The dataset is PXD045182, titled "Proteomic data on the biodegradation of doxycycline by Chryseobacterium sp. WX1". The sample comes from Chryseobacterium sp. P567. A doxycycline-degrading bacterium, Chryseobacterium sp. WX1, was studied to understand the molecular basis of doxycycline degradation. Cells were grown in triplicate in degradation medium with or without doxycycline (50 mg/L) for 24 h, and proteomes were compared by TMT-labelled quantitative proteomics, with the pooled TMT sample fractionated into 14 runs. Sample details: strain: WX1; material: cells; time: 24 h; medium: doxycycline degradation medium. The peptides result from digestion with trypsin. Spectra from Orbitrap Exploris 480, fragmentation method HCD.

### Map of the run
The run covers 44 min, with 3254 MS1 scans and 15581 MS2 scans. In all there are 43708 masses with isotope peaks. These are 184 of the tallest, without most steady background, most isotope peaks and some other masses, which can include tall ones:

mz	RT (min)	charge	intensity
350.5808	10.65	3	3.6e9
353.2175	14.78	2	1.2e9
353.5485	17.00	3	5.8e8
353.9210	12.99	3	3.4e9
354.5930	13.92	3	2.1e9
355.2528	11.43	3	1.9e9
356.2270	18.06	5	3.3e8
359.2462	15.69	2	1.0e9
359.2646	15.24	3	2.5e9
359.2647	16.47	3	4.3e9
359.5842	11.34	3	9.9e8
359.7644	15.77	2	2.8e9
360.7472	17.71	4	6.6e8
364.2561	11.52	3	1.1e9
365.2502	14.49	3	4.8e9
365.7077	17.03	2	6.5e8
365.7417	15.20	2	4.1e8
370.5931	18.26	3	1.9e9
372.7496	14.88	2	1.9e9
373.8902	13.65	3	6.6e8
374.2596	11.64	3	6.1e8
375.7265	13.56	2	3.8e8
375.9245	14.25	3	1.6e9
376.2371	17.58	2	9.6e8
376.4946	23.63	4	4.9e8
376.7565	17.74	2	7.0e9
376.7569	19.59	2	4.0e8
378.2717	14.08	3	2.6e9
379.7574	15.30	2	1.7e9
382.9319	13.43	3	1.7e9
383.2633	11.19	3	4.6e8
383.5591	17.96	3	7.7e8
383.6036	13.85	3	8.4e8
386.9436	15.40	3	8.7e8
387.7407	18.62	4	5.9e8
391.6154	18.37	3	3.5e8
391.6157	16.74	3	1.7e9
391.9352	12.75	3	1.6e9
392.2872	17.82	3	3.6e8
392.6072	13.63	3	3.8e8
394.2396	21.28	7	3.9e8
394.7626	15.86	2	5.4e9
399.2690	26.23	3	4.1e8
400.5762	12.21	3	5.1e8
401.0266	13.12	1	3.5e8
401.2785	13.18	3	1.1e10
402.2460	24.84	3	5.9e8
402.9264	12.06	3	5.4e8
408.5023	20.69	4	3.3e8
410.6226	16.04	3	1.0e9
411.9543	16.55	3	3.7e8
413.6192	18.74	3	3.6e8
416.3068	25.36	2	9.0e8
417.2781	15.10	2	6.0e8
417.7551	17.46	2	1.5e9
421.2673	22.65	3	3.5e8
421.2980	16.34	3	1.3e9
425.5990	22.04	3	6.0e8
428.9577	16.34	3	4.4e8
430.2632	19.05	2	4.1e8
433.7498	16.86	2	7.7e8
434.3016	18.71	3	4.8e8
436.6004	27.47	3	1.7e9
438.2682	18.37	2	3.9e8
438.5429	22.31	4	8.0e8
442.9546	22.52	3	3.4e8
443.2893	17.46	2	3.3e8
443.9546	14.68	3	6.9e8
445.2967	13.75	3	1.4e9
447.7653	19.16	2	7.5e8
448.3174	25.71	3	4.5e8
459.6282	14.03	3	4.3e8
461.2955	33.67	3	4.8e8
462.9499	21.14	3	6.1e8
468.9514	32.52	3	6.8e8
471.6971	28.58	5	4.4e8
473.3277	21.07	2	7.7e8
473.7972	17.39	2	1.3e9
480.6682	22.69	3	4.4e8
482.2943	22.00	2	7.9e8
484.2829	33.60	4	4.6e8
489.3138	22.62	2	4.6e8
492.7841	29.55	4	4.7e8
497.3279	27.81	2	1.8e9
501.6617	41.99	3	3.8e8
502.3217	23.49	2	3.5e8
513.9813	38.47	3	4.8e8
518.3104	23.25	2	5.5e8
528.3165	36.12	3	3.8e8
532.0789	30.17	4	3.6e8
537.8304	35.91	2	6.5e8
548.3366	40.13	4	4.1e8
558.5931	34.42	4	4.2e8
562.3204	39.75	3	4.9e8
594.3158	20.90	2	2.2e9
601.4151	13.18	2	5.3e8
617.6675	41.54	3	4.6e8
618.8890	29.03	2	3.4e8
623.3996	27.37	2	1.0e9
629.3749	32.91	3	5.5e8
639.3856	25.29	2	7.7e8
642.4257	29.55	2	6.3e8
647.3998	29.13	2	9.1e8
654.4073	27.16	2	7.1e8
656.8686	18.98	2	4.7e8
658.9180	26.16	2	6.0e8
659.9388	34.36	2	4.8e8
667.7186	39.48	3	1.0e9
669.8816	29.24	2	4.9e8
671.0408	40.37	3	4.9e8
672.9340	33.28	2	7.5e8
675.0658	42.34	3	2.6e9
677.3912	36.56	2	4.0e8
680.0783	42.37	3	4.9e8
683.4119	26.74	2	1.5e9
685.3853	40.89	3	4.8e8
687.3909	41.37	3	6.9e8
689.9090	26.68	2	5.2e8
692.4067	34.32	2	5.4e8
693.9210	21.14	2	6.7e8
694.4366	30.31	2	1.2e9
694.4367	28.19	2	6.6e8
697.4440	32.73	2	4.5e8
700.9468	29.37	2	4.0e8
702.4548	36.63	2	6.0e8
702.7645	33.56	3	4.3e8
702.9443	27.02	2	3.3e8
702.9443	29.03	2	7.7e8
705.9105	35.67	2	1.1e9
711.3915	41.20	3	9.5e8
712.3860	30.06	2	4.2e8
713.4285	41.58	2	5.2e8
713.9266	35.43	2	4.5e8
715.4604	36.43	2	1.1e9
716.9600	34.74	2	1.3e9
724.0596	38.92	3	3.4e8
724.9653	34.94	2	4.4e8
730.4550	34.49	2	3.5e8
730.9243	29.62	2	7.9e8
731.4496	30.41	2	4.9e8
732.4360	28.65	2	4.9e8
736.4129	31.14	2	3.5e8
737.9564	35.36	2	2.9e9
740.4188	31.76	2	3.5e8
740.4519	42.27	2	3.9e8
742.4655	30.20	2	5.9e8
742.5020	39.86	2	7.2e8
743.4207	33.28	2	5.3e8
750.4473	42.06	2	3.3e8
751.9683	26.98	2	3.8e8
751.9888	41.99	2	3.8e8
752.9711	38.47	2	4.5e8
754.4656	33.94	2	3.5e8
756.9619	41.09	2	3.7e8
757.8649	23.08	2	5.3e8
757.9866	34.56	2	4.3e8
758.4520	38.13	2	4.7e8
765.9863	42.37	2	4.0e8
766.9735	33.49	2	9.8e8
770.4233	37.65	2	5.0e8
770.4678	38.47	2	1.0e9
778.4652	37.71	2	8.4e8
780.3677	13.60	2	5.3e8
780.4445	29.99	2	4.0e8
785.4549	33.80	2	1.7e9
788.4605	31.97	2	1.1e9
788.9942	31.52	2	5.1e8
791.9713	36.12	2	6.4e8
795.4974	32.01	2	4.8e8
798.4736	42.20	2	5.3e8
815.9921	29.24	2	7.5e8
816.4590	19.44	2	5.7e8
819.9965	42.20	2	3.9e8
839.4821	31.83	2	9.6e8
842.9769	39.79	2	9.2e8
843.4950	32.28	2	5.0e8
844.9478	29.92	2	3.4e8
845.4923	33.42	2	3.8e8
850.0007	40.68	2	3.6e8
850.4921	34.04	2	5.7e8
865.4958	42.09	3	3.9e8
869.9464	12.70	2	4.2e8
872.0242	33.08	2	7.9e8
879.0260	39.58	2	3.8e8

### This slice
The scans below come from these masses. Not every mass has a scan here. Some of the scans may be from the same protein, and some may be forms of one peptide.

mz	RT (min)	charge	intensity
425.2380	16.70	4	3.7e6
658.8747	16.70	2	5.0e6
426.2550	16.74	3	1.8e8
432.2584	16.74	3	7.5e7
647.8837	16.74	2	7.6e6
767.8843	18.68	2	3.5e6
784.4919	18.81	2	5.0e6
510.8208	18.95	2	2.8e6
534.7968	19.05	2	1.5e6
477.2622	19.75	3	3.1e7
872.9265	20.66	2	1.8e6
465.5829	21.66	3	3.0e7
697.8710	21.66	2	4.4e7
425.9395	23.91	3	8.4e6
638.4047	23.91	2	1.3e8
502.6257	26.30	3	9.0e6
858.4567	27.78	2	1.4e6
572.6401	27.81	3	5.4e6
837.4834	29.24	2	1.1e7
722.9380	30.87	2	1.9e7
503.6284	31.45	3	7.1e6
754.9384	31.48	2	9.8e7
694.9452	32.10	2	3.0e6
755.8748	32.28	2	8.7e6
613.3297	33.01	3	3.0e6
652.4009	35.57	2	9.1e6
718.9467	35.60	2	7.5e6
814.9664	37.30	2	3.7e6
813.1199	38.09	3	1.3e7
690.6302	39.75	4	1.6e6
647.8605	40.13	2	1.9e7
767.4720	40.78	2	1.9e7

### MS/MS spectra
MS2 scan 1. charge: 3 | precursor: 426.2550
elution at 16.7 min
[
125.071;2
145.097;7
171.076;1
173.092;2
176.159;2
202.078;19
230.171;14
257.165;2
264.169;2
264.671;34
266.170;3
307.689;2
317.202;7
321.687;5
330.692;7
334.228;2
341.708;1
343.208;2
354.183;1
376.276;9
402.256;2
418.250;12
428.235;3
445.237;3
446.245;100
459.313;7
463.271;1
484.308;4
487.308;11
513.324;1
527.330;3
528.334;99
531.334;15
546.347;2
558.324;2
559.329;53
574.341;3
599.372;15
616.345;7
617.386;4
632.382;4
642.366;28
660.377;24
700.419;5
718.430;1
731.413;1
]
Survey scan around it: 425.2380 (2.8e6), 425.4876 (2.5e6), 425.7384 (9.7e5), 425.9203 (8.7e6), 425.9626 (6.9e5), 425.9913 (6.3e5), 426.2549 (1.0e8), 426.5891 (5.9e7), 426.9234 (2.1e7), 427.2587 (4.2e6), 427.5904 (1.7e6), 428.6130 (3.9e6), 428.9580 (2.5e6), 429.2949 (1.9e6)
Assigned peaks:
ion	m/z
y1 +K[TMT6plex]	376.276
y2 +T[Dehydrated]	459.313
y3 +S	546.347
y4 +A	617.386
y5 +T	718.430
b1 +[TMT6plex]-S	317.202
b2 +E	446.245
b3 +I	559.329
b4 +T	660.377
b5 +A	731.413
y3-18	528.334
y3-18^2	264.671
y4-18	599.372
y5-18	700.419
b2-18	428.235
b4-18	642.366
a2	418.250
a3	531.334
a4	632.382
int. TA-28	145.097
int. ST[Dehydrated]	171.076
int. TA	173.092
intact tag	230.171
Rank 1: [TMT6plex]-SEITAST[Dehydrated]K[TMT6plex] (likely); else [TMT6plex]-SEITAS[Dehydrated]TK[TMT6plex] (long shot)
Too few site-determining ions to place the modification firmly.

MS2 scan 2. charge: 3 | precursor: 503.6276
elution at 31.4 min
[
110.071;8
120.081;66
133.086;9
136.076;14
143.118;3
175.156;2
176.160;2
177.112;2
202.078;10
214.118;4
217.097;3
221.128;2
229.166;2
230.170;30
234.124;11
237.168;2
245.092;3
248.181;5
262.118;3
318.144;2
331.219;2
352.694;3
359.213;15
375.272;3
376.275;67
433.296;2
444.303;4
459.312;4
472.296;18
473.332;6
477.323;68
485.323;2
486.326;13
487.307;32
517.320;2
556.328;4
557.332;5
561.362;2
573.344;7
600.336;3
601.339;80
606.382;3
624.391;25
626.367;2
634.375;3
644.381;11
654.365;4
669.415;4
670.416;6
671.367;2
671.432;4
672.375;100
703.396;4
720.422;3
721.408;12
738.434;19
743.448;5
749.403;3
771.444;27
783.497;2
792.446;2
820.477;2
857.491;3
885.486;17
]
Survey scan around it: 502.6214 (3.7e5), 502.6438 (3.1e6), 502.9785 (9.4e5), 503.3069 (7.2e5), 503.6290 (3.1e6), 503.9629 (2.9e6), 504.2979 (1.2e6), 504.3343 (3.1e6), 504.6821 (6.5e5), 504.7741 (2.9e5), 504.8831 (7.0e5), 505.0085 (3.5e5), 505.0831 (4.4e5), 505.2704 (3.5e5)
Assigned peaks:
ion	m/z
y1 +K[TMT6plex]	376.275
y2 +T	477.323
y3 +F	624.391
y4 +N	738.434
b1 +[TMT6plex]-E	359.213
b2 +I	472.296
b3 +E	601.339
b4 +A	672.375
b5 +V	771.444
b6 +N	885.486
y2-18	459.312
y3-18	606.382
y4-18	720.422
y4-17	721.408
y5-17	820.477
b4-18	654.365
a1	331.219
a2	444.303
a3	573.344
a4	644.381
a5	743.448
a6	857.491
int. VN	214.118
int. NF-28	234.124
int. NF	262.118
imm F	120.081
intact tag	230.170
Rank 1: [TMT6plex]-EIEAVNFTK[TMT6plex] (near certain)

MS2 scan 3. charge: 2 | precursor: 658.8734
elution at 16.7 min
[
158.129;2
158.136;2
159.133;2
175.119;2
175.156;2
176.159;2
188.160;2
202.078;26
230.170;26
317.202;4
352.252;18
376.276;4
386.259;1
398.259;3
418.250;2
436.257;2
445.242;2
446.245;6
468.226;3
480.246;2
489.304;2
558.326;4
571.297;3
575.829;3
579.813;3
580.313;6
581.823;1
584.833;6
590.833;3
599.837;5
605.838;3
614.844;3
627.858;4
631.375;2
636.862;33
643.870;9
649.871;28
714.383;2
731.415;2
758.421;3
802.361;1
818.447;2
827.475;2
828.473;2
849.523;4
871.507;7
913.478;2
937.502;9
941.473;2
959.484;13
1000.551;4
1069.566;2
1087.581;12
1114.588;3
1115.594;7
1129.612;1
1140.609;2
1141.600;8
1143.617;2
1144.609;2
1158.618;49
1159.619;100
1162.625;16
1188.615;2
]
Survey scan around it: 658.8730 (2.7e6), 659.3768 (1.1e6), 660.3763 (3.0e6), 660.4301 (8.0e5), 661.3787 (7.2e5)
Assigned peaks: none made
Rank 1: unassigned

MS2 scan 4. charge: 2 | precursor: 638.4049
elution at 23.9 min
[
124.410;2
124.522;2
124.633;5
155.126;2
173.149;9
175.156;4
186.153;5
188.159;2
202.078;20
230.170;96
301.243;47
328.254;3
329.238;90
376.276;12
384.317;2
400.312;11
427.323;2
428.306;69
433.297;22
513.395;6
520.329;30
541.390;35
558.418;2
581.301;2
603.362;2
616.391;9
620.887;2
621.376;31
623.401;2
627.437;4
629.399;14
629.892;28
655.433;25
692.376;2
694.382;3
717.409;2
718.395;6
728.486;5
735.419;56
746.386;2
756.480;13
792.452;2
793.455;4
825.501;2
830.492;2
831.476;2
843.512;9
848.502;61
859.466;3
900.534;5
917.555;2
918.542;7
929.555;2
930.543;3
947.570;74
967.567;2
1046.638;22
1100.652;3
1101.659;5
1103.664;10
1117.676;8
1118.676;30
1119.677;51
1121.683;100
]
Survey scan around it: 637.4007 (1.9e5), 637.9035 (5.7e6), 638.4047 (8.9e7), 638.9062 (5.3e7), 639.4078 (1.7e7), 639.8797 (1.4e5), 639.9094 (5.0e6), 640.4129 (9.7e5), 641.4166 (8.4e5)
Assigned peaks:
ion	m/z
y1 +K[TMT6plex]	376.276
y2 +G	433.297
y3 +S	520.329
y4 +T	621.376
y5 +N	735.419
y6 +L	848.502
y7 +V	947.570
b1 +[TMT6plex]-V	329.238
b2 +V	428.306
b3 +L	541.390
b4 +N	655.433
b5 +T	756.480
b6 +S	843.512
b7 +G	900.534
y4-18	603.362
y5-18	717.409
y5-17	718.395
y6-18	830.492
y6-17	831.476
y7-18	929.555
y7-17	930.543
b6-18	825.501
a1	301.243
a2	400.312
a3	513.395
a4	627.437
a5	728.486
prec-18^2	629.399
prec-17^2	629.892
intact tag	230.170
Rank 1: [TMT6plex]-VVLNTSGK[TMT6plex] (near certain)

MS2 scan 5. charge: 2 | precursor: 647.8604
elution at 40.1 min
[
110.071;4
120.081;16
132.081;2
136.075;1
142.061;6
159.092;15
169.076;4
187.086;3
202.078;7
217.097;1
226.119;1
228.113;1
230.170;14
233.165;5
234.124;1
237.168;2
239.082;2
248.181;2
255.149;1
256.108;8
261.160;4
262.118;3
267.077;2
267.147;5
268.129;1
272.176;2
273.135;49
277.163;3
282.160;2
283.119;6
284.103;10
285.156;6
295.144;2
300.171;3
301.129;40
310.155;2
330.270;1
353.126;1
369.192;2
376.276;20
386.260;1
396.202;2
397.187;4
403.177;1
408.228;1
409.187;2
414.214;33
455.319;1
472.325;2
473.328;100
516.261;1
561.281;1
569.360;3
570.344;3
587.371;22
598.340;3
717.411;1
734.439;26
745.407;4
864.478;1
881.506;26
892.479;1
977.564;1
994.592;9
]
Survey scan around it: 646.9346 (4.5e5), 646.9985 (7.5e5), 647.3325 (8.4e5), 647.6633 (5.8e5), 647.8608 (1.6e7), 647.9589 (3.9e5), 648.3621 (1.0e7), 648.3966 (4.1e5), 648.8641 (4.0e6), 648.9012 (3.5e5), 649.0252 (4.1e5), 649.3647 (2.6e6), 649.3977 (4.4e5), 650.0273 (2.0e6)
Assigned peaks:
ion	m/z
y1 +K[TMT6plex]	376.276
y2 +P	473.328
y3 +N	587.371
y4 +F	734.439
y5 +F	881.506
y6 +L	994.592
b2 +NW	301.129
b3 +L	414.214
b4 +F	561.281
y2-18	455.319
y3-18	569.360
y3-17	570.344
y4-17	717.411
y5-17	864.478
y6-17	977.564
b2-18	283.119
b2-17	284.103
b3-18	396.202
b3-17	397.187
a2	273.135
int. LF-28	233.165
int. FN-28	234.124
int. LF	261.160
int. FN	262.118
int. FF-28	267.147
int. WL-28	272.176
int. FF	295.144
int. WL	300.171
int. LFF	408.228
int. FFN	409.187
imm F	120.081
imm W	159.092
intact tag	230.170
Rank 1: NWLFFNPK[TMT6plex] (near certain)

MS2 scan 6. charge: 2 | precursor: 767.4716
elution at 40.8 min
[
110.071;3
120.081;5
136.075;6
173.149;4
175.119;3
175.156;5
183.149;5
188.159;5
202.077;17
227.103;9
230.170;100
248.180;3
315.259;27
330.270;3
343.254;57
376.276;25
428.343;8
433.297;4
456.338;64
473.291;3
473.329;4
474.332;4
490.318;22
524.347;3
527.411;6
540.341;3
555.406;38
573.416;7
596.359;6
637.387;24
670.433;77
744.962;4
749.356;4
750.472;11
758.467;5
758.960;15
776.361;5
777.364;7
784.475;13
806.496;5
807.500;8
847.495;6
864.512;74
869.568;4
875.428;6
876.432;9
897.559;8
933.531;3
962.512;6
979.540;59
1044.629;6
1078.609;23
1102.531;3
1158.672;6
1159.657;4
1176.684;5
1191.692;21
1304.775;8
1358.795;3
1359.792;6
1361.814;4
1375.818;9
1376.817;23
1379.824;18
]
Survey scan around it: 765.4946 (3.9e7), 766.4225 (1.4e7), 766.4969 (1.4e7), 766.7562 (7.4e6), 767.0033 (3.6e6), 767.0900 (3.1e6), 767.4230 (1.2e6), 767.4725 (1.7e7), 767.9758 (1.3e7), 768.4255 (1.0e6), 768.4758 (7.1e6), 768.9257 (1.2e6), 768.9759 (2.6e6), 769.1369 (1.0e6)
Assigned peaks:
ion	m/z
y1 +K[TMT6plex]	376.276
y2 +N	490.318
y3 +F	637.387
y4 +L	750.472
y5 +N	864.512
y6 +N[Deamidated]	979.540
y7 +V	1078.609
y8 +L	1191.692
b1 +[TMT6plex]-L	343.254
b2 +L	456.338
b3 +V	555.406
b4 +N[Deamidated]	670.433
b5 +N	784.475
b6 +L	897.559
b7 +F	1044.629
b8 +N	1158.672
y2-17	473.291
y5-17	847.495
y6-17	962.512
a1	315.259
a2	428.343
a3	527.411
a6	869.568
prec-18^2	758.467
prec-17^2	758.960
imm F	120.081
intact tag	230.170
Rank 1: [TMT6plex]-LLVN[Deamidated]NLFNK[TMT6plex] (near certain)

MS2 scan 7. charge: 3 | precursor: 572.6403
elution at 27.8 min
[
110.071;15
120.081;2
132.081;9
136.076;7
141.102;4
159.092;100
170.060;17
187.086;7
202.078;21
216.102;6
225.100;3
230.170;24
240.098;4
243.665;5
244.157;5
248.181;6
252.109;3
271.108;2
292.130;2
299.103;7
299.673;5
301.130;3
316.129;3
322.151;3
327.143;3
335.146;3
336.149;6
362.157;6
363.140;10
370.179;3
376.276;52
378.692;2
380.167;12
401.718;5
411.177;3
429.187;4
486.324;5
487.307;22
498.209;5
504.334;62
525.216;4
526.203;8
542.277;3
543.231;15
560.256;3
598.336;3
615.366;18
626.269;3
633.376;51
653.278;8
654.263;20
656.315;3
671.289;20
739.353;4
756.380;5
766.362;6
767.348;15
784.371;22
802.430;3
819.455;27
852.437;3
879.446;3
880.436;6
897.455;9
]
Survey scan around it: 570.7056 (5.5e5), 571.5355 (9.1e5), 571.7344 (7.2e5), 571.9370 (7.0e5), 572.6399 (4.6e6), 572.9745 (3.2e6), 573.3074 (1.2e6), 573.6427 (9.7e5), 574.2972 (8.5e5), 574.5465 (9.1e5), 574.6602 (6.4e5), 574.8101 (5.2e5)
Assigned peaks:
ion	m/z
y1 +K[TMT6plex]	376.276
y2 +Q	504.334
y3 +E	633.376
y4 +W	819.455
b3 +QNH	380.167
b4 +Y	543.231
b5 +Q	671.289
b5^2	336.149
b6 +L	784.371
b7 +L	897.455
b8^2 +W	542.277
y2-18	486.324
y2-17	487.307
y2-17^2	244.157
y3-18	615.366
y4-17	802.430
y4-17^2	401.718
b2-18	225.100
b3-18	362.157
b3-17	363.140
b4-18	525.216
b4-17	526.203
b5-18	653.278
b5-17	654.263
b5-18^2	327.143
b6-18	766.362
b6-17	767.348
b7-18	879.446
b7-17	880.436
a6	756.380
int. NH	252.109
int. YQ	292.130
int. HY	301.130
int. WE	316.129
int. HYQ	429.187
imm H	110.071
imm Y	136.076
imm W	159.092
intact tag	230.170
Rank 1: QNHYQLLWEQK[TMT6plex] (near certain)

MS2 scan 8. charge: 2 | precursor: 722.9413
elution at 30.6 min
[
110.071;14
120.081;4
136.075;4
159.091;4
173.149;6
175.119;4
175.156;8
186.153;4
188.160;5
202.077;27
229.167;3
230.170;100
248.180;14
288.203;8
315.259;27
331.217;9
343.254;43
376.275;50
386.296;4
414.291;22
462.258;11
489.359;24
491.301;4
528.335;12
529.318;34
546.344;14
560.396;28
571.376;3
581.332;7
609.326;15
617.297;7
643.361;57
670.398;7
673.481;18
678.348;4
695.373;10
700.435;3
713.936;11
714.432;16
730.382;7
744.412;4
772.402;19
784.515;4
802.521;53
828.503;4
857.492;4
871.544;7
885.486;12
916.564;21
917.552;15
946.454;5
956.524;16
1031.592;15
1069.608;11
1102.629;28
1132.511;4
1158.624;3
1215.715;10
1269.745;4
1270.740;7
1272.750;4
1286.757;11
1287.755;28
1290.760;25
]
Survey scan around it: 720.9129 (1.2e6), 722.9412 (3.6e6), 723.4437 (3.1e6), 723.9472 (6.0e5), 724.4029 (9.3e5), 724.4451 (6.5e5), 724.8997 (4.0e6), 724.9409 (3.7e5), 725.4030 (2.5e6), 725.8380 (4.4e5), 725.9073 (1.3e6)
Assigned peaks:
ion	m/z
y1 +K[TMT6plex]	376.275
y2 +L	489.359
y3 +A	560.396
y4 +I	673.481
y5 +E	802.521
y6 +N[Deamidated]	917.552
y7 +N	1031.592
y8 +A	1102.629
b1 +[TMT6plex]-I	343.254
b2 +A	414.291
b3 +N	528.335
b4 +N[Deamidated]	643.361
b5 +E	772.402
b6 +I	885.486
b7 +A	956.524
b8 +L	1069.608
y5-18	784.515
a1	315.259
a2	386.296
a5	744.412
a6	857.492
prec-18^2	713.936
prec-17^2	714.432
intact tag	230.170
Rank 1: [TMT6plex]-IANN[Deamidated]EIALK[TMT6plex] (very likely); else [TMT6plex]-IAN[Deamidated]NEIALK[TMT6plex] (long shot)
Too few site-determining ions to place the modification firmly.

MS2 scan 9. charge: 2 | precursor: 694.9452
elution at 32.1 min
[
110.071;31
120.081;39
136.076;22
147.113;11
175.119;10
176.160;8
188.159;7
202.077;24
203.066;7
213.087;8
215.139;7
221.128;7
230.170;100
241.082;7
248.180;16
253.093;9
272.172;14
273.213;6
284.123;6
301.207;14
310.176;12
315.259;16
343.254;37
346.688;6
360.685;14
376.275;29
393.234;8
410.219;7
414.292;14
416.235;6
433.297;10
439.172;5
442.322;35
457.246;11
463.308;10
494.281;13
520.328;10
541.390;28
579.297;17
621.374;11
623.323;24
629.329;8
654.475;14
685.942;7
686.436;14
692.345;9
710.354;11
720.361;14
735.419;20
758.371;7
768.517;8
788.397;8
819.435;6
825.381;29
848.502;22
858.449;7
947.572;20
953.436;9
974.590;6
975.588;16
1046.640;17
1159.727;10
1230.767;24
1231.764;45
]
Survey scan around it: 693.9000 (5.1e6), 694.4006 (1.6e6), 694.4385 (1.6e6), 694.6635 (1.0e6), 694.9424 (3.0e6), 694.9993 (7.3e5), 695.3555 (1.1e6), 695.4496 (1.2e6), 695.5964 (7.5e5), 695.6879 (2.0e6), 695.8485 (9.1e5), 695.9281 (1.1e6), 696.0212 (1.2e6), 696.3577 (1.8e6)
Against scan 4, the neutral mass is about 113.08 Da heavier. Shared peaks include scan 4's y1, y2, y3, y4, y5, y6 and y7. Moved by the same mass: scan 4's b1 to 442.322 (b2 here), b2 to 541.390 (b3 here), b3 to 654.475 (b4 here), b4 to 768.517 (b5 here).
Assigned peaks:
ion	m/z
y1 +K[TMT6plex]	376.275
y2 +G	433.297
y3 +S	520.328
y4 +T	621.374
y5 +N	735.419
y6 +L	848.502
y7 +V	947.572
y8 +V	1046.640
b1 +[TMT6plex]-L	343.254
b2 +V	442.322
b3 +V	541.390
b4 +L	654.475
b5 +N	768.517
a1	315.259
prec-18^2	685.942
prec-17^2	686.436
intact tag	230.170
Rank 1: [TMT6plex]-LVVLNTSGK[TMT6plex] (near certain)

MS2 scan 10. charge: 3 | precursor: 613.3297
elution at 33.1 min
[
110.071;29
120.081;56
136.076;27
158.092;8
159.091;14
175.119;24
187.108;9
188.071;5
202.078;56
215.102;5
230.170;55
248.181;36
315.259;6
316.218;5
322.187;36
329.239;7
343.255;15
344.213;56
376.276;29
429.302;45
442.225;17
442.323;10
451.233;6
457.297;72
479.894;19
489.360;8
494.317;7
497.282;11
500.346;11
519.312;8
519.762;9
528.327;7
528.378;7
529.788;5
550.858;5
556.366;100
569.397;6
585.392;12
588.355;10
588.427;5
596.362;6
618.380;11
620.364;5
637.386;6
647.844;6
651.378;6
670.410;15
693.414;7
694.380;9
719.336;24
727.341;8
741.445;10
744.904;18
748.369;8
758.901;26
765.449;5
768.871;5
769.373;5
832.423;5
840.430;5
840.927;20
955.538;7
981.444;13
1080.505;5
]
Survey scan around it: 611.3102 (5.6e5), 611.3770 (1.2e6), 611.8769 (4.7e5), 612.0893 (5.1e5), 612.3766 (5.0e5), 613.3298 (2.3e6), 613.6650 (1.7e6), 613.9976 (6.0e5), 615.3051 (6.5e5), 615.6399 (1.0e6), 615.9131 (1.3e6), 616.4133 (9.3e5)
Assigned peaks:
ion	m/z
y1 +R	175.119
y2 +F	322.187
y3 +E	451.233
y5 +FE	727.341
y6^2 +R	442.225
y12^2	748.369
b1 +[TMT6plex]-I	343.255
b2 +V	442.323
b3 +N	556.366
b4 +N	670.410
b5 +A	741.445
b7 +VD	955.538
b10^2 +RFE	694.380
b11^2 +E	758.901
y1-17	158.092
y7-17	981.444
y8-17	1080.505
a1	315.259
imm F	120.081
intact tag	230.170
Rank 1: [TMT6plex]-IVNNAVDRFEEFR (near certain)

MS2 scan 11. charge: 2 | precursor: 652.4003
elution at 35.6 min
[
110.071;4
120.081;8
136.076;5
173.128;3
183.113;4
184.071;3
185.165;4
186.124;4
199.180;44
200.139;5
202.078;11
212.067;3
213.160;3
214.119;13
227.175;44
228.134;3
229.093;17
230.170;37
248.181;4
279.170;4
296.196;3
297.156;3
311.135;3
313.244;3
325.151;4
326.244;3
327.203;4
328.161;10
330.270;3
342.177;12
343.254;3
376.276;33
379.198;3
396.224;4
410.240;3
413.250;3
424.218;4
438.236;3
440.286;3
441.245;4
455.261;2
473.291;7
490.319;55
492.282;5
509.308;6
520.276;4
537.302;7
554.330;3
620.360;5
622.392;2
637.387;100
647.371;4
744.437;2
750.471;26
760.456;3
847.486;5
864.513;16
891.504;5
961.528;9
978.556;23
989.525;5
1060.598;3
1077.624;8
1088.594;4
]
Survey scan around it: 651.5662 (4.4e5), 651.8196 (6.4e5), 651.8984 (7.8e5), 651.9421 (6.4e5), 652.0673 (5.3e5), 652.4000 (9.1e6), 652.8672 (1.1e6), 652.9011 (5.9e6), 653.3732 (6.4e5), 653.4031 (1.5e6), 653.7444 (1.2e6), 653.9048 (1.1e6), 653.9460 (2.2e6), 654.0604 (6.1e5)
Relative to scan 6, this peptide measures about 230.14 Da lighter. Shared peaks include that scan's y1, y2, y3, y4 and y5. Moved by the same mass: scan 6's b4 to 440.286, b5 to 554.330.
Assigned peaks:
ion	m/z
y1 +K[TMT6plex]	376.276
y2 +N	490.319
y3 +F	637.387
y4 +L	750.471
y5 +N	864.513
y6 +N	978.556
y7 +V	1077.624
b2 +LL	227.175
b3 +V	326.244
b4 +N	440.286
b5 +N	554.330
y2-17	473.291
y3-17	620.360
y5-17	847.486
y6-17	961.528
y7-17	1060.598
b5-17	537.302
a2	199.180
int. LV-28	185.165
int. VN-28	186.124
int. NL-28	200.139
int. LV	213.160
int. VN	214.119
int. NL	228.134
int. NN	229.093
int. LVN	327.203
int. VNN	328.161
int. NNL	342.177
int. LVNN	441.245
imm F	120.081
intact tag	230.170
Rank 1: LLVNNLFNK[TMT6plex] (near certain)

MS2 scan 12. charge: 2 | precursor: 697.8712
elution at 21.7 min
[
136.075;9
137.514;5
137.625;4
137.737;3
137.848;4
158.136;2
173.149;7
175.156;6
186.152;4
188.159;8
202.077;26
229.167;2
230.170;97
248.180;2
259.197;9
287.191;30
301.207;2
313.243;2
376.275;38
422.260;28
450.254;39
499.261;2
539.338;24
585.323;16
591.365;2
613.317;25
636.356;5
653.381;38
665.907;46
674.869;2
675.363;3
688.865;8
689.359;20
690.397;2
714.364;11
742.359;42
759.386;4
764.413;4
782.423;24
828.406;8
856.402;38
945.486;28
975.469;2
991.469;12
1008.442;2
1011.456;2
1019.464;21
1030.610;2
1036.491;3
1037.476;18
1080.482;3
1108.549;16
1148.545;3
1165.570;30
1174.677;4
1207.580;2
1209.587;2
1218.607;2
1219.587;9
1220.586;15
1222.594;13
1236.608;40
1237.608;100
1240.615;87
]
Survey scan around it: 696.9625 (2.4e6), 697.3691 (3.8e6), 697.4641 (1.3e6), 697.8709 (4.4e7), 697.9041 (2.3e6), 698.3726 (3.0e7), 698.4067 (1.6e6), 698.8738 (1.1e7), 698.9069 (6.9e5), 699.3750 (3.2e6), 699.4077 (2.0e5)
Assigned peaks:
ion	m/z
y1 +K[TMT6plex]	376.275
y2 +Y	539.338
y3 +N	653.381
y4 +E	782.423
y5 +Y	945.486
y6 +Y	1108.549
b1 +[TMT6plex]-G	287.191
b2 +Y	450.254
b3 +Y	613.317
b4 +E	742.359
b5 +N	856.402
b6 +Y	1019.464
y3-17	636.356
y4-18	764.413
a1	259.197
a2	422.260
a3	585.323
a4	714.364
a5	828.406
a6	991.469
prec-18^2	688.865
prec-17^2	689.359
imm Y	136.075
intact tag	230.170
Rank 1: [TMT6plex]-GYYENYK[TMT6plex] (near certain)

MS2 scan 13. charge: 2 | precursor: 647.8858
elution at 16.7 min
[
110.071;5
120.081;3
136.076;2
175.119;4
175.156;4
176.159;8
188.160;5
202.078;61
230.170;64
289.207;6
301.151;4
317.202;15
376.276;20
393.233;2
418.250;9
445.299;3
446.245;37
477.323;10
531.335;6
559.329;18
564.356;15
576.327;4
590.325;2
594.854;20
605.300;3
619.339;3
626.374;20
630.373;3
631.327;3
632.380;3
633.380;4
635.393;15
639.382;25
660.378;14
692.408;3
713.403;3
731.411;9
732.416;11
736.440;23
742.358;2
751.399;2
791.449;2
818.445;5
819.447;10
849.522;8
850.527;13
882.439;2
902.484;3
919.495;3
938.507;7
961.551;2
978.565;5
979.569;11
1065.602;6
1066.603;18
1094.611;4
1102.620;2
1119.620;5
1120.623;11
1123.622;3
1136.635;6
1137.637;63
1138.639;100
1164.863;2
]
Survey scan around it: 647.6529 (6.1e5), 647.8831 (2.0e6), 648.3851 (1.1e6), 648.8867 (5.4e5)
Assigned peaks:
ion	m/z
y1 +K[TMT6plex]	376.276
y2 +T	477.323
y3 +S	564.356
y4 +A	635.393
y5 +T	736.440
y6 +I	849.522
y7 +E	978.565
b1 +[TMT6plex]-S	317.202
b2 +E	446.245
b3 +I	559.329
b4 +T	660.378
b5 +A	731.411
b6 +S	818.445
b7 +T	919.495
b5-18	713.403
a1	289.207
a2	418.250
a3	531.335
a4	632.380
intact tag	230.170
Rank 1: [TMT6plex]-SEITASTK[TMT6plex] (near certain)

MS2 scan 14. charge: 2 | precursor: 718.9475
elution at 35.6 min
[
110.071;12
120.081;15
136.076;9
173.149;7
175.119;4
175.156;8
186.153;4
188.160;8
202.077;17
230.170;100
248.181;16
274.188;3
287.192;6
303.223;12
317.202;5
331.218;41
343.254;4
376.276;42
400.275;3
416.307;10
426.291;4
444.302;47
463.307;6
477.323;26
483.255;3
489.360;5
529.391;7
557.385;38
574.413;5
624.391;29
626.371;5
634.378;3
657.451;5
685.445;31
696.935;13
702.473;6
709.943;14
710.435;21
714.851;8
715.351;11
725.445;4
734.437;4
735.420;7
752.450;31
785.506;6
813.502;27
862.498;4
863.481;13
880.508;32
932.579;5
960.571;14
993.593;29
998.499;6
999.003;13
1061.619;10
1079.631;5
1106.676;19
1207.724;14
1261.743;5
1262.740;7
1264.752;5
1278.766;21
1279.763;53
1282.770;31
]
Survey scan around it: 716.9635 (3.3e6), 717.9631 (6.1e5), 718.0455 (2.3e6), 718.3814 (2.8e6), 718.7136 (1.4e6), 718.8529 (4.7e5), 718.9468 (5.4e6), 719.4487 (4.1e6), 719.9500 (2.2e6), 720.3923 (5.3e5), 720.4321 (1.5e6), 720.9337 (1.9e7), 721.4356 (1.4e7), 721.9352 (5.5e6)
Assigned peaks:
ion	m/z
y1 +K[TMT6plex]	376.276
y2 +T	477.323
y3 +F	624.391
y4 +Q	752.450
y5 +Q	880.508
y6 +L	993.593
y7 +L	1106.676
b1 +[TMT6plex]-T	331.218
b2 +L	444.302
b3 +L	557.385
b4 +Q	685.445
b5 +Q	813.502
b6 +F	960.571
b7 +T	1061.619
y4-18	734.437
y4-17	735.420
y5-18	862.498
y5-17	863.481
b2-18	426.291
a1	303.223
a2	416.307
a3	529.391
a4	657.451
a5	785.506
a6	932.579
prec-18^2	709.943
prec-17^2	710.435
imm F	120.081
intact tag	230.170
Rank 1: [TMT6plex]-TLLQQFTK[TMT6plex] (near certain)

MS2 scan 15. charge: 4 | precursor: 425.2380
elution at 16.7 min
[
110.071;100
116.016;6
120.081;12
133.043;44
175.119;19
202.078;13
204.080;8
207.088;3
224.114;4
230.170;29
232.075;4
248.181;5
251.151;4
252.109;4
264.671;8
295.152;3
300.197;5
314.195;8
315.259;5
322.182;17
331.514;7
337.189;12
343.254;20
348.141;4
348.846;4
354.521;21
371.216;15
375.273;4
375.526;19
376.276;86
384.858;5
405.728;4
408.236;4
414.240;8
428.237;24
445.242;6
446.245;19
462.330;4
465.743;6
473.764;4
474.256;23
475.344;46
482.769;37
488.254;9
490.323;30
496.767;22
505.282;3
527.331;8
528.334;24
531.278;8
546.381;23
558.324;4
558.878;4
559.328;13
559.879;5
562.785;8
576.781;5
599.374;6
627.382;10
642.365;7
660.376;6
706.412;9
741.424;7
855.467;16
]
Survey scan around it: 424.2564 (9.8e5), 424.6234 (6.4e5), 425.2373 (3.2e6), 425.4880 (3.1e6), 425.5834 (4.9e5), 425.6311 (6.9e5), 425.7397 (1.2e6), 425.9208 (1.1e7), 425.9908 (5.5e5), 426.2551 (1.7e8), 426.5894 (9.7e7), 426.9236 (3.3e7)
Assigned peaks:
ion	m/z
y1 +K[TMT6plex]	376.276
y2 +V	475.344
y3 +A	546.381
y4 +C[Carbamidomethyl]	706.412
b1 +[TMT6plex]-L	343.254
b2 +F	490.323
b3 +H	627.382
b3^2	314.195
b4 +N	741.424
b4^2	371.216
b5 +N	855.467
b5^2	428.237
b6^2 +H	496.767
b6^3	331.514
b7^2 +C[Carbamidomethyl]	576.781
b7^3	384.858
b6-17^2	488.254
a1	315.259
a2	462.330
int. C[Carbamidomethyl]A-28	204.080
int. HN-28	224.114
int. C[Carbamidomethyl]A	232.075
int. HN	252.109
imm H	110.071
imm F	120.081
imm C(cam)	133.043
intact tag	230.170
Rank 1: [TMT6plex]-LFHNNHC[Carbamidomethyl]AVK[TMT6plex] (near certain)

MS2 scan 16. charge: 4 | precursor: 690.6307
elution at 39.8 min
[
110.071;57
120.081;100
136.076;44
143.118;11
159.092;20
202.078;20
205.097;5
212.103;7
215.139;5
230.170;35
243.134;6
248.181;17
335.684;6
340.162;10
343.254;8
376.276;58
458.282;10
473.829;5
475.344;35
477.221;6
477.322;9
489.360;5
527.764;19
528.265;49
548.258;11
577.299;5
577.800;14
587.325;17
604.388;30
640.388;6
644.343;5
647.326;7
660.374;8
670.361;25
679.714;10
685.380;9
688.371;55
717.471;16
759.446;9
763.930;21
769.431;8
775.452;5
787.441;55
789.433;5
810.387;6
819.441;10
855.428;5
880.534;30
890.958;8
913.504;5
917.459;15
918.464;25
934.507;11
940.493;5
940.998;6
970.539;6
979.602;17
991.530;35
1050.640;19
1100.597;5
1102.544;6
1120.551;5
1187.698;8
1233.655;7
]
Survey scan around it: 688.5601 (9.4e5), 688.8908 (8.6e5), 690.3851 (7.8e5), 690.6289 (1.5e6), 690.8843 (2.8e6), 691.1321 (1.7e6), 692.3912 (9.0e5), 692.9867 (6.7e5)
Assigned peaks:
ion	m/z
y1 +K[TMT6plex]	376.276
y2 +V	475.344
y3 +E	604.388
y4 +L	717.471
y5 +Y	880.534
y6 +V	979.602
y7 +A	1050.640
y8 +H	1187.698
y11^2 +PNQ	763.930
y14^2 +GIE	913.504
b1 +[TMT6plex]-L	343.254
b2 +D	458.282
b3 +E	587.325
b4 +T	688.371
b5 +V	787.441
b6 +F	934.507
b7 +G	991.530
b9 +IE	1233.655
b14^2	890.958
b15^2 +V	940.493
y12-18^2	819.441
b4-18	670.361
b5-18	769.431
a4	660.374
a5	759.446
int. FG	205.097
int. PN	212.103
int. IE-28	215.139
int. IE	243.134
int. PNQ	340.162
int. PNQH	477.221
int. PNQHA	548.258
int. PNQHAV	647.326
imm H	110.071
imm F	120.081
imm Y	136.076
intact tag	230.170
b15^2+i	940.998
Rank 1: [TMT6plex]-LDETVFGIEPNQHAVYLEVK[TMT6plex] (near certain)

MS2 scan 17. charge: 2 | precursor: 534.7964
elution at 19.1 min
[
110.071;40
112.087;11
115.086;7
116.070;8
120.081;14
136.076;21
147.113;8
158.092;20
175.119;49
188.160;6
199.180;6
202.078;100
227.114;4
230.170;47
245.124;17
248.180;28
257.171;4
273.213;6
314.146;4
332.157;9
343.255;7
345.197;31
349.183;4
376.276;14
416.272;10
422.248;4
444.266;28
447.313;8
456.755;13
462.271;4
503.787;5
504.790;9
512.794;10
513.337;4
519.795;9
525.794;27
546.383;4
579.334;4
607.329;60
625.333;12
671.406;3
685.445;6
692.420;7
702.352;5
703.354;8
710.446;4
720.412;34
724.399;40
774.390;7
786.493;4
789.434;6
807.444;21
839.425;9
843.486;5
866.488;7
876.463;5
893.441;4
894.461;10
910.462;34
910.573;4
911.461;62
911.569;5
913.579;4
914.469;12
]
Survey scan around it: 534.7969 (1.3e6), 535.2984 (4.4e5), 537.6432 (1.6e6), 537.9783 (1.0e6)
Assigned peaks:
ion	m/z
y1 +R	175.119
y3 +SS	349.183
y4 +L	462.271
y5 +Y	625.333
y6 +V	724.399
b1 +[TMT6plex]-N[Deamidated]	345.197
b2 +V	444.266
b3 +Y	607.329
b4 +L	720.412
b5 +S	807.444
y1-17	158.092
y2-17	245.124
y3-17	332.157
b5-18	789.434
b6-18	876.463
a2	416.272
a3	579.334
a4	692.420
prec-18^2	525.794
imm R-17	112.087
imm Y	136.076
intact tag	230.170
Rank 1: [TMT6plex]-N[Deamidated]VYLSSR (near certain)

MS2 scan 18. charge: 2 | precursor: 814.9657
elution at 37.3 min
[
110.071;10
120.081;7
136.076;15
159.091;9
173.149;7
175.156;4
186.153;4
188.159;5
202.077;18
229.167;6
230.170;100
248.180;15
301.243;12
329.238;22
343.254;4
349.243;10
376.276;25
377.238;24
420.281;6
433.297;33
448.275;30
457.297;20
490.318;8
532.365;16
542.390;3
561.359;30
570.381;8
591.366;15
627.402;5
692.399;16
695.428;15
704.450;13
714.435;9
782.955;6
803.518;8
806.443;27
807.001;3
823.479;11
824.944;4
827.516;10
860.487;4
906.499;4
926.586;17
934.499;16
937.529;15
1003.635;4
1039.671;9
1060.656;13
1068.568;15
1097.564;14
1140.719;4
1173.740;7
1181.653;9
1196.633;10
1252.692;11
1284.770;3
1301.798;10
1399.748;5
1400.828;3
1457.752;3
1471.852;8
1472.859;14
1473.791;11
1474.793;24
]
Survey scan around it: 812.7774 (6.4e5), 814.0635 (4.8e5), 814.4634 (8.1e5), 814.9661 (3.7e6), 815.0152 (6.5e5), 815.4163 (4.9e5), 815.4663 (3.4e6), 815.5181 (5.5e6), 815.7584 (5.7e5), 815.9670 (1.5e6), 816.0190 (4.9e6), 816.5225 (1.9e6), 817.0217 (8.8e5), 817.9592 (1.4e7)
Assigned peaks:
ion	m/z
y1 +K[TMT6plex]	376.276
y2 +G	433.297
y3 +V	532.365
y4 +Y	695.428
y5 +Q	823.479
y6 +N	937.529
y7 +M	1068.568
y8 +L	1181.653
y9 +A	1252.692
b1 +[TMT6plex]-F	377.238
b2 +A	448.275
b3 +L	561.359
b4 +M	692.399
b5 +N	806.443
b6 +Q	934.499
b7 +Y	1097.564
b8 +V	1196.633
a1	349.243
a2	420.281
imm F	120.081
imm Y	136.076
intact tag	230.170
Rank 1: [TMT6plex]-FALMNQYVGK[TMT6plex] (near certain)

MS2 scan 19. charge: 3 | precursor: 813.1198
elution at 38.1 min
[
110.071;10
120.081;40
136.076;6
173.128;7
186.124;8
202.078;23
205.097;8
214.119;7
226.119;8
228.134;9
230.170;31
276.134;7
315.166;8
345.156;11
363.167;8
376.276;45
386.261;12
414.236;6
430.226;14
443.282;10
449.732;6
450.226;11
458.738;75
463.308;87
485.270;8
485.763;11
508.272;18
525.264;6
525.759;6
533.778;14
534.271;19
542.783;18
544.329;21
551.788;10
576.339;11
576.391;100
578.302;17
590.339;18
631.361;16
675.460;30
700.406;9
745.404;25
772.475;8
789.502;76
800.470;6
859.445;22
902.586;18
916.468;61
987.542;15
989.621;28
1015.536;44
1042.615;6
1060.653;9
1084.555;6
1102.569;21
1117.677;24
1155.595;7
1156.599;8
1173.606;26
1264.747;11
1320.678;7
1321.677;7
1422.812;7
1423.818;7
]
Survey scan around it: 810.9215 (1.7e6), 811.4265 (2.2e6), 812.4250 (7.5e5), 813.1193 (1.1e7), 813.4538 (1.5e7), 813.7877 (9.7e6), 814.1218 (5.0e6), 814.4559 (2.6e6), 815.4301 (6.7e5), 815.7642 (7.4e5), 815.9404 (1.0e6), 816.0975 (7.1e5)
Assigned peaks:
ion	m/z
y1 +K[TMT6plex]	376.276
y2 +S	463.308
y3 +I	576.391
y4 +V	675.460
y5 +N	789.502
y6 +I	902.586
y7 +S	989.621
y8 +A	1060.653
y9 +G	1117.677
y10 +F	1264.747
y12 +SA	1422.812
b2 +[TMT6plex]-GV	386.261
b3 +G	443.282
b4 +T	544.329
b5 +S	631.361
b6 +N	745.404
b7 +N	859.445
b8 +G	916.468
b9 +V	1015.536
b10 +S	1102.569
b11 +A	1173.606
b12 +F	1320.678
y5-17	772.475
b10-18	1084.555
b11-18	1155.595
a9	987.542
int. NV-28	186.124
int. FG	205.097
int. NV	214.119
int. IN	228.134
int. AFG	276.134
int. SIN	315.166
int. SAFG	363.167
int. SINV	414.236
imm F	120.081
intact tag	230.170
b11-18+i	1156.599
b12+i	1321.677
y12+i	1423.818
Rank 1: [TMT6plex]-GVGTSNNGVSAFGASINVISK[TMT6plex] (toss-up); else [TMT6plex]-GVGTSNNGVSAFGASINVLSK[TMT6plex] (toss-up)
Leucine and isoleucine cannot be told apart here.

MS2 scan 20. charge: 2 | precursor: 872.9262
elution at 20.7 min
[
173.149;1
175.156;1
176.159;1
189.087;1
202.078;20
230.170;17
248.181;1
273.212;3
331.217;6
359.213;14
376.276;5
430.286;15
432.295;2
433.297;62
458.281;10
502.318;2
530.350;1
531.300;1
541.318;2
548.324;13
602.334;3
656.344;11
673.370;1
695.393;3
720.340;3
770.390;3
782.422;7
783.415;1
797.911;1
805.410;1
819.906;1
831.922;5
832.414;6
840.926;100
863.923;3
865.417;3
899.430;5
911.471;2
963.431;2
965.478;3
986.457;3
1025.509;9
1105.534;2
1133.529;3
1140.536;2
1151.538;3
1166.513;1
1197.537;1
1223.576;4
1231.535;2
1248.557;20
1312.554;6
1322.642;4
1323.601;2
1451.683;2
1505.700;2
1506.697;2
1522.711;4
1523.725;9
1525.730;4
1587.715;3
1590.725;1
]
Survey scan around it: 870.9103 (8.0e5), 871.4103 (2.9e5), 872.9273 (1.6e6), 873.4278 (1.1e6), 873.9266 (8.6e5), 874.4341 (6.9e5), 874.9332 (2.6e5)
Assigned peaks:
ion	m/z
y1 +K[TMT6plex]	376.276
y2 +G	433.297
y3 +N[Deamidated]	548.324
y4 +F	695.393
y5 +S	782.422
y6 +E	911.471
y7 +N	1025.509
y8 +D	1140.536
b1 +[TMT6plex]-E	359.213
b2 +V	458.281
b4 +M[Oxidation]D	720.340
b6 +NE	963.431
b8 +SF	1197.537
b9 +N[Deamidated]	1312.554
y3-17	531.300
y9-64	1223.576
y10-64	1322.642
b3-64	541.318
b4-64	656.344
b5-64	770.390
b6-64	899.430
b7-64	986.457
b8-64	1133.529
b9-64	1248.557
a1	331.217
a2	430.286
prec-64^2	840.926
prec-18^2	863.923
intact tag	230.170
Rank 1: [TMT6plex]-EVM[Oxidation]DNESFN[Deamidated]GK[TMT6plex] (near certain)

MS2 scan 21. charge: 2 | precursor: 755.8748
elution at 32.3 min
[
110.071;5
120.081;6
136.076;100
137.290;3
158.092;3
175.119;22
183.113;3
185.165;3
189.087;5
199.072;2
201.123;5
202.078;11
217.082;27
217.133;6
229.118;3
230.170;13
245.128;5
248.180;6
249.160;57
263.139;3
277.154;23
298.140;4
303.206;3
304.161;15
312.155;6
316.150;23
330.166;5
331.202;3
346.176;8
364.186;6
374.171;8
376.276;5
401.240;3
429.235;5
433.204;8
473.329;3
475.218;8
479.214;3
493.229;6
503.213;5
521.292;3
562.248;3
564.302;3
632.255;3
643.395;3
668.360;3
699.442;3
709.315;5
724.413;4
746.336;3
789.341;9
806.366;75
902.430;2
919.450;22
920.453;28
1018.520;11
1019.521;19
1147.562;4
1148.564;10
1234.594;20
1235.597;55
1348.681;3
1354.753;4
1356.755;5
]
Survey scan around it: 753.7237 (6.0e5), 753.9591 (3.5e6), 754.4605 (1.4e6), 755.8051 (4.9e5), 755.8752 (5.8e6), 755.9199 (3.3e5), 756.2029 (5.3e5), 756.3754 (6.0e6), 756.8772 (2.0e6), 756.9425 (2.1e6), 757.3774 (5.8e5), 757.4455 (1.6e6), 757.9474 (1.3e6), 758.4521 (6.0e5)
Assigned peaks:
ion	m/z
y1 +R	175.119
y2 +E	304.161
y3 +E	433.204
y4 +E	562.248
y5 +F	709.315
y6 +P	806.366
y7 +I	919.450
y8 +V	1018.520
y9 +E	1147.562
y10 +S	1234.594
b2 +YL	277.154
b3 +S	364.186
b4 +E	493.229
y1-17	158.092
y6-17	789.341
y7-17	902.430
b3-18	346.176
b4-18	475.218
a2	249.160
int. LS-18	183.113
int. SE-28	189.087
int. SE-18	199.072
int. LS	201.123
int. SE	217.082
int. PF-28	217.133
int. EV	229.118
int. PF	245.128
int. SEV-18	298.140
int. LSE-18	312.155
int. SEV	316.150
int. LSE	330.166
int. PFE	374.171
int. LSEV	429.235
int. PFEE	503.213
int. PFEEE	632.255
imm F	120.081
imm Y	136.076
Rank 1: YLSEVIPFEEER (near certain)

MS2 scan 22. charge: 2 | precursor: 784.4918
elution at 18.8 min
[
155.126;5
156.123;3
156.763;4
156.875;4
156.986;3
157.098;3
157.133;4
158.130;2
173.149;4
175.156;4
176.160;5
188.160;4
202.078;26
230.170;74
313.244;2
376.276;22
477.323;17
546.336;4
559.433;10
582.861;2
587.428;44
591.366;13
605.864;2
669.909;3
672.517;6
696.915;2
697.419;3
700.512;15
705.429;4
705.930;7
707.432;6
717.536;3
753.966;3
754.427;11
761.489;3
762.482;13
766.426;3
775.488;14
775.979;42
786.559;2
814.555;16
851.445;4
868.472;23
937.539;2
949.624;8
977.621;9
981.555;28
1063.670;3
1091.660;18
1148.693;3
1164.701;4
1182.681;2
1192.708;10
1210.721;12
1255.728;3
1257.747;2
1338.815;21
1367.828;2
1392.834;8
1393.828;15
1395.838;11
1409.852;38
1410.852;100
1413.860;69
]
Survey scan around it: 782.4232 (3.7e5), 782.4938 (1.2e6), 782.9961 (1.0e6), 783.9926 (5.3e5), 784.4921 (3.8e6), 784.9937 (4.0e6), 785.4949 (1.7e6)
Assigned peaks:
ion	m/z
y1 +K[TMT6plex]	376.276
y2 +T	477.323
y3 +N	591.366
y4 +Y	754.427
y5 +N	868.472
y6 +I	981.555
b1 +[TMT6plex]-K[TMT6plex]	587.428
b2 +I	700.512
b3 +N	814.555
b4 +Y	977.621
b5 +N	1091.660
b5^2	546.336
b6 +T	1192.708
y5-17	851.445
a1	559.433
a2	672.517
a3	786.559
a4	949.624
a5	1063.670
prec-18^2	775.488
prec-17^2	775.979
intact tag	230.170
Rank 1: [TMT6plex]-K[TMT6plex]INYNTK[TMT6plex] (near certain)

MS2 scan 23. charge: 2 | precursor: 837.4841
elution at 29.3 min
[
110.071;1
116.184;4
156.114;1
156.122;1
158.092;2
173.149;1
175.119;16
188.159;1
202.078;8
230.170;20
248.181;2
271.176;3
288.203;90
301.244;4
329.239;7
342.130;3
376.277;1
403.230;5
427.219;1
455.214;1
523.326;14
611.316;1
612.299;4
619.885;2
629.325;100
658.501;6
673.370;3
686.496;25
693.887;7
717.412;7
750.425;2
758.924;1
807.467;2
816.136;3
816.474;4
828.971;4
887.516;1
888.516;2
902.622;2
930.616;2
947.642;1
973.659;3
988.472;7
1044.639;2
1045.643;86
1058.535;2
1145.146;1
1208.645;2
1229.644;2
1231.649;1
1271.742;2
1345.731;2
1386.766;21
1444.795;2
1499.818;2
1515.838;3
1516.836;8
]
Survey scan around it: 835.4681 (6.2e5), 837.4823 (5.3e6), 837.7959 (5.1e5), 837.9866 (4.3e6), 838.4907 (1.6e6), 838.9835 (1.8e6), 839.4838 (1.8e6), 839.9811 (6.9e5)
Assigned peaks:
ion	m/z
y1 +R	175.119
y2 +I	288.203
y3 +D	403.230
y5 +PE	629.325
y8 +PFD	988.472
y9 +K[TMT6plex]	1345.731
y9^2	673.370
b1 +[TMT6plex]-V	329.239
b2 +K[TMT6plex]	686.496
b4 +PF	930.616
b5 +D	1045.643
b5^2	523.326
b7 +PE	1271.742
b8 +D	1386.766
b8^2	693.887
b9^2 +I	750.425
y1-17	158.092
y2-17	271.176
y5-18	611.316
y5-17	612.299
a1	301.244
a2	658.501
a4	902.622
prec-17^2	828.971
int. DPE	342.130
int. PEDI	455.214
int. K[TMT6plex]PFD	717.412
intact tag	230.170
Rank 1: [TMT6plex]-VK[TMT6plex]PFDPEDIR (near certain)

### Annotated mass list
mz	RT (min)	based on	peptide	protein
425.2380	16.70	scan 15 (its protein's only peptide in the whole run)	[TMT6plex]-LFHNNHC[Carbamidomethyl]AVK[TMT6plex]	LysM domain-containing protein (A0A411DJ78) (rests on one peptide)
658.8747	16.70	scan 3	unassigned	-
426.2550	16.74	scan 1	[TMT6plex]-SEITAST[Dehydrated]K[TMT6plex] (site uncertain)	rplD
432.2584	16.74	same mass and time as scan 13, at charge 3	[TMT6plex]-SEITASTK[TMT6plex]	rplD
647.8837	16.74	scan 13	[TMT6plex]-SEITASTK[TMT6plex]	rplD
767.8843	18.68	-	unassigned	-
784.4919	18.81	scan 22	[TMT6plex]-K[TMT6plex]INYNTK[TMT6plex]	TonB-dependent receptor (A0A411DNY0)
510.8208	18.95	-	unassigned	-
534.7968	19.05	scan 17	[TMT6plex]-N[Deamidated]VYLSSR	rplD
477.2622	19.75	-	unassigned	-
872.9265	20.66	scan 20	[TMT6plex]-EVM[Oxidation]DNESFN[Deamidated]GK[TMT6plex]	YicC family protein (A0A411DK90)
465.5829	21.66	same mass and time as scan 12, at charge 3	[TMT6plex]-GYYENYK[TMT6plex]	TonB-dependent receptor (A0A411DNY0)
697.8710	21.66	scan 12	[TMT6plex]-GYYENYK[TMT6plex]	TonB-dependent receptor (A0A411DNY0)
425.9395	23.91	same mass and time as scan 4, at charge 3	[TMT6plex]-VVLNTSGK[TMT6plex]	rplD
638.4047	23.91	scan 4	[TMT6plex]-VVLNTSGK[TMT6plex]	rplD
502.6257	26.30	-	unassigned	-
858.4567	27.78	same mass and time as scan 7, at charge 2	QNHYQLLWEQK[TMT6plex]	TonB-dependent receptor (A0A411DNY0)
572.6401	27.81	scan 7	QNHYQLLWEQK[TMT6plex]	TonB-dependent receptor (A0A411DNY0)
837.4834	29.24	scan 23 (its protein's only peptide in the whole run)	[TMT6plex]-VK[TMT6plex]PFDPEDIR	Uncharacterized protein (A0A411DU85) (rests on one peptide)
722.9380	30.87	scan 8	[TMT6plex]-IANN[Deamidated]EIALK[TMT6plex] (site uncertain)	TonB-dependent receptor (A0A411DNY0)
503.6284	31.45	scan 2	[TMT6plex]-EIEAVNFTK[TMT6plex]	TonB-dependent receptor (A0A411DNY0)
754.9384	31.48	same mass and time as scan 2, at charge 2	[TMT6plex]-EIEAVNFTK[TMT6plex]	TonB-dependent receptor (A0A411DNY0)
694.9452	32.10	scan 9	[TMT6plex]-LVVLNTSGK[TMT6plex]	rplD
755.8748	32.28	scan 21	YLSEVIPFEEER	YicC family protein (A0A411DK90)
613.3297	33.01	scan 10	[TMT6plex]-IVNNAVDRFEEFR	YicC family protein (A0A411DK90)
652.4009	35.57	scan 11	LLVNNLFNK[TMT6plex]	TonB-dependent receptor (A0A411DNY0)
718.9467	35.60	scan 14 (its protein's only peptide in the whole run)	[TMT6plex]-TLLQQFTK[TMT6plex]	protein-glutamate methylesterase (A0A411DU79) (rests on one peptide)
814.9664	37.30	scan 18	[TMT6plex]-FALMNQYVGK[TMT6plex]	TonB-dependent receptor (A0A411DNY0)
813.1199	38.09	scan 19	[TMT6plex]-GVGTSNNGVSAFGASINVISK[TMT6plex] (I or L uncertain)	TonB-dependent receptor (A0A411DNY0)
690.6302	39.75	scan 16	[TMT6plex]-LDETVFGIEPNQHAVYLEVK[TMT6plex]	rplD
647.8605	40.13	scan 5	NWLFFNPK[TMT6plex]	TonB-dependent receptor (A0A411DNY0)
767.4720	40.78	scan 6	[TMT6plex]-LLVN[Deamidated]NLFNK[TMT6plex]	TonB-dependent receptor (A0A411DNY0)

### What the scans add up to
- Scans 1, 4, 9, 13, 16 and 17: 5 peptides of Large ribosomal subunit protein uL4 (rplD, A0A411DNH6, Chryseobacterium indologenes). These scans cover residues 3-11, 19-38, 55-62 and 163-169 of its 209 residues.
- Scans 2, 5, 6, 7, 8, 11, 12, 18, 19 and 22: 9 peptides of TonB-dependent receptor (EU348_13120, A0A411DNY0, Chryseobacterium indologenes). These scans cover residues 29-37, 133-153, 283-293, 311-317, 431-437, 452-459, 618-627 and 656-673 of its 705 residues.
- Scans 10, 20 and 21: 3 peptides of YicC family protein (EU348_06065, A0A411DK90, Chryseobacterium indologenes). These scans cover residues 132-144, 165-176 and 228-238 of its 285 residues.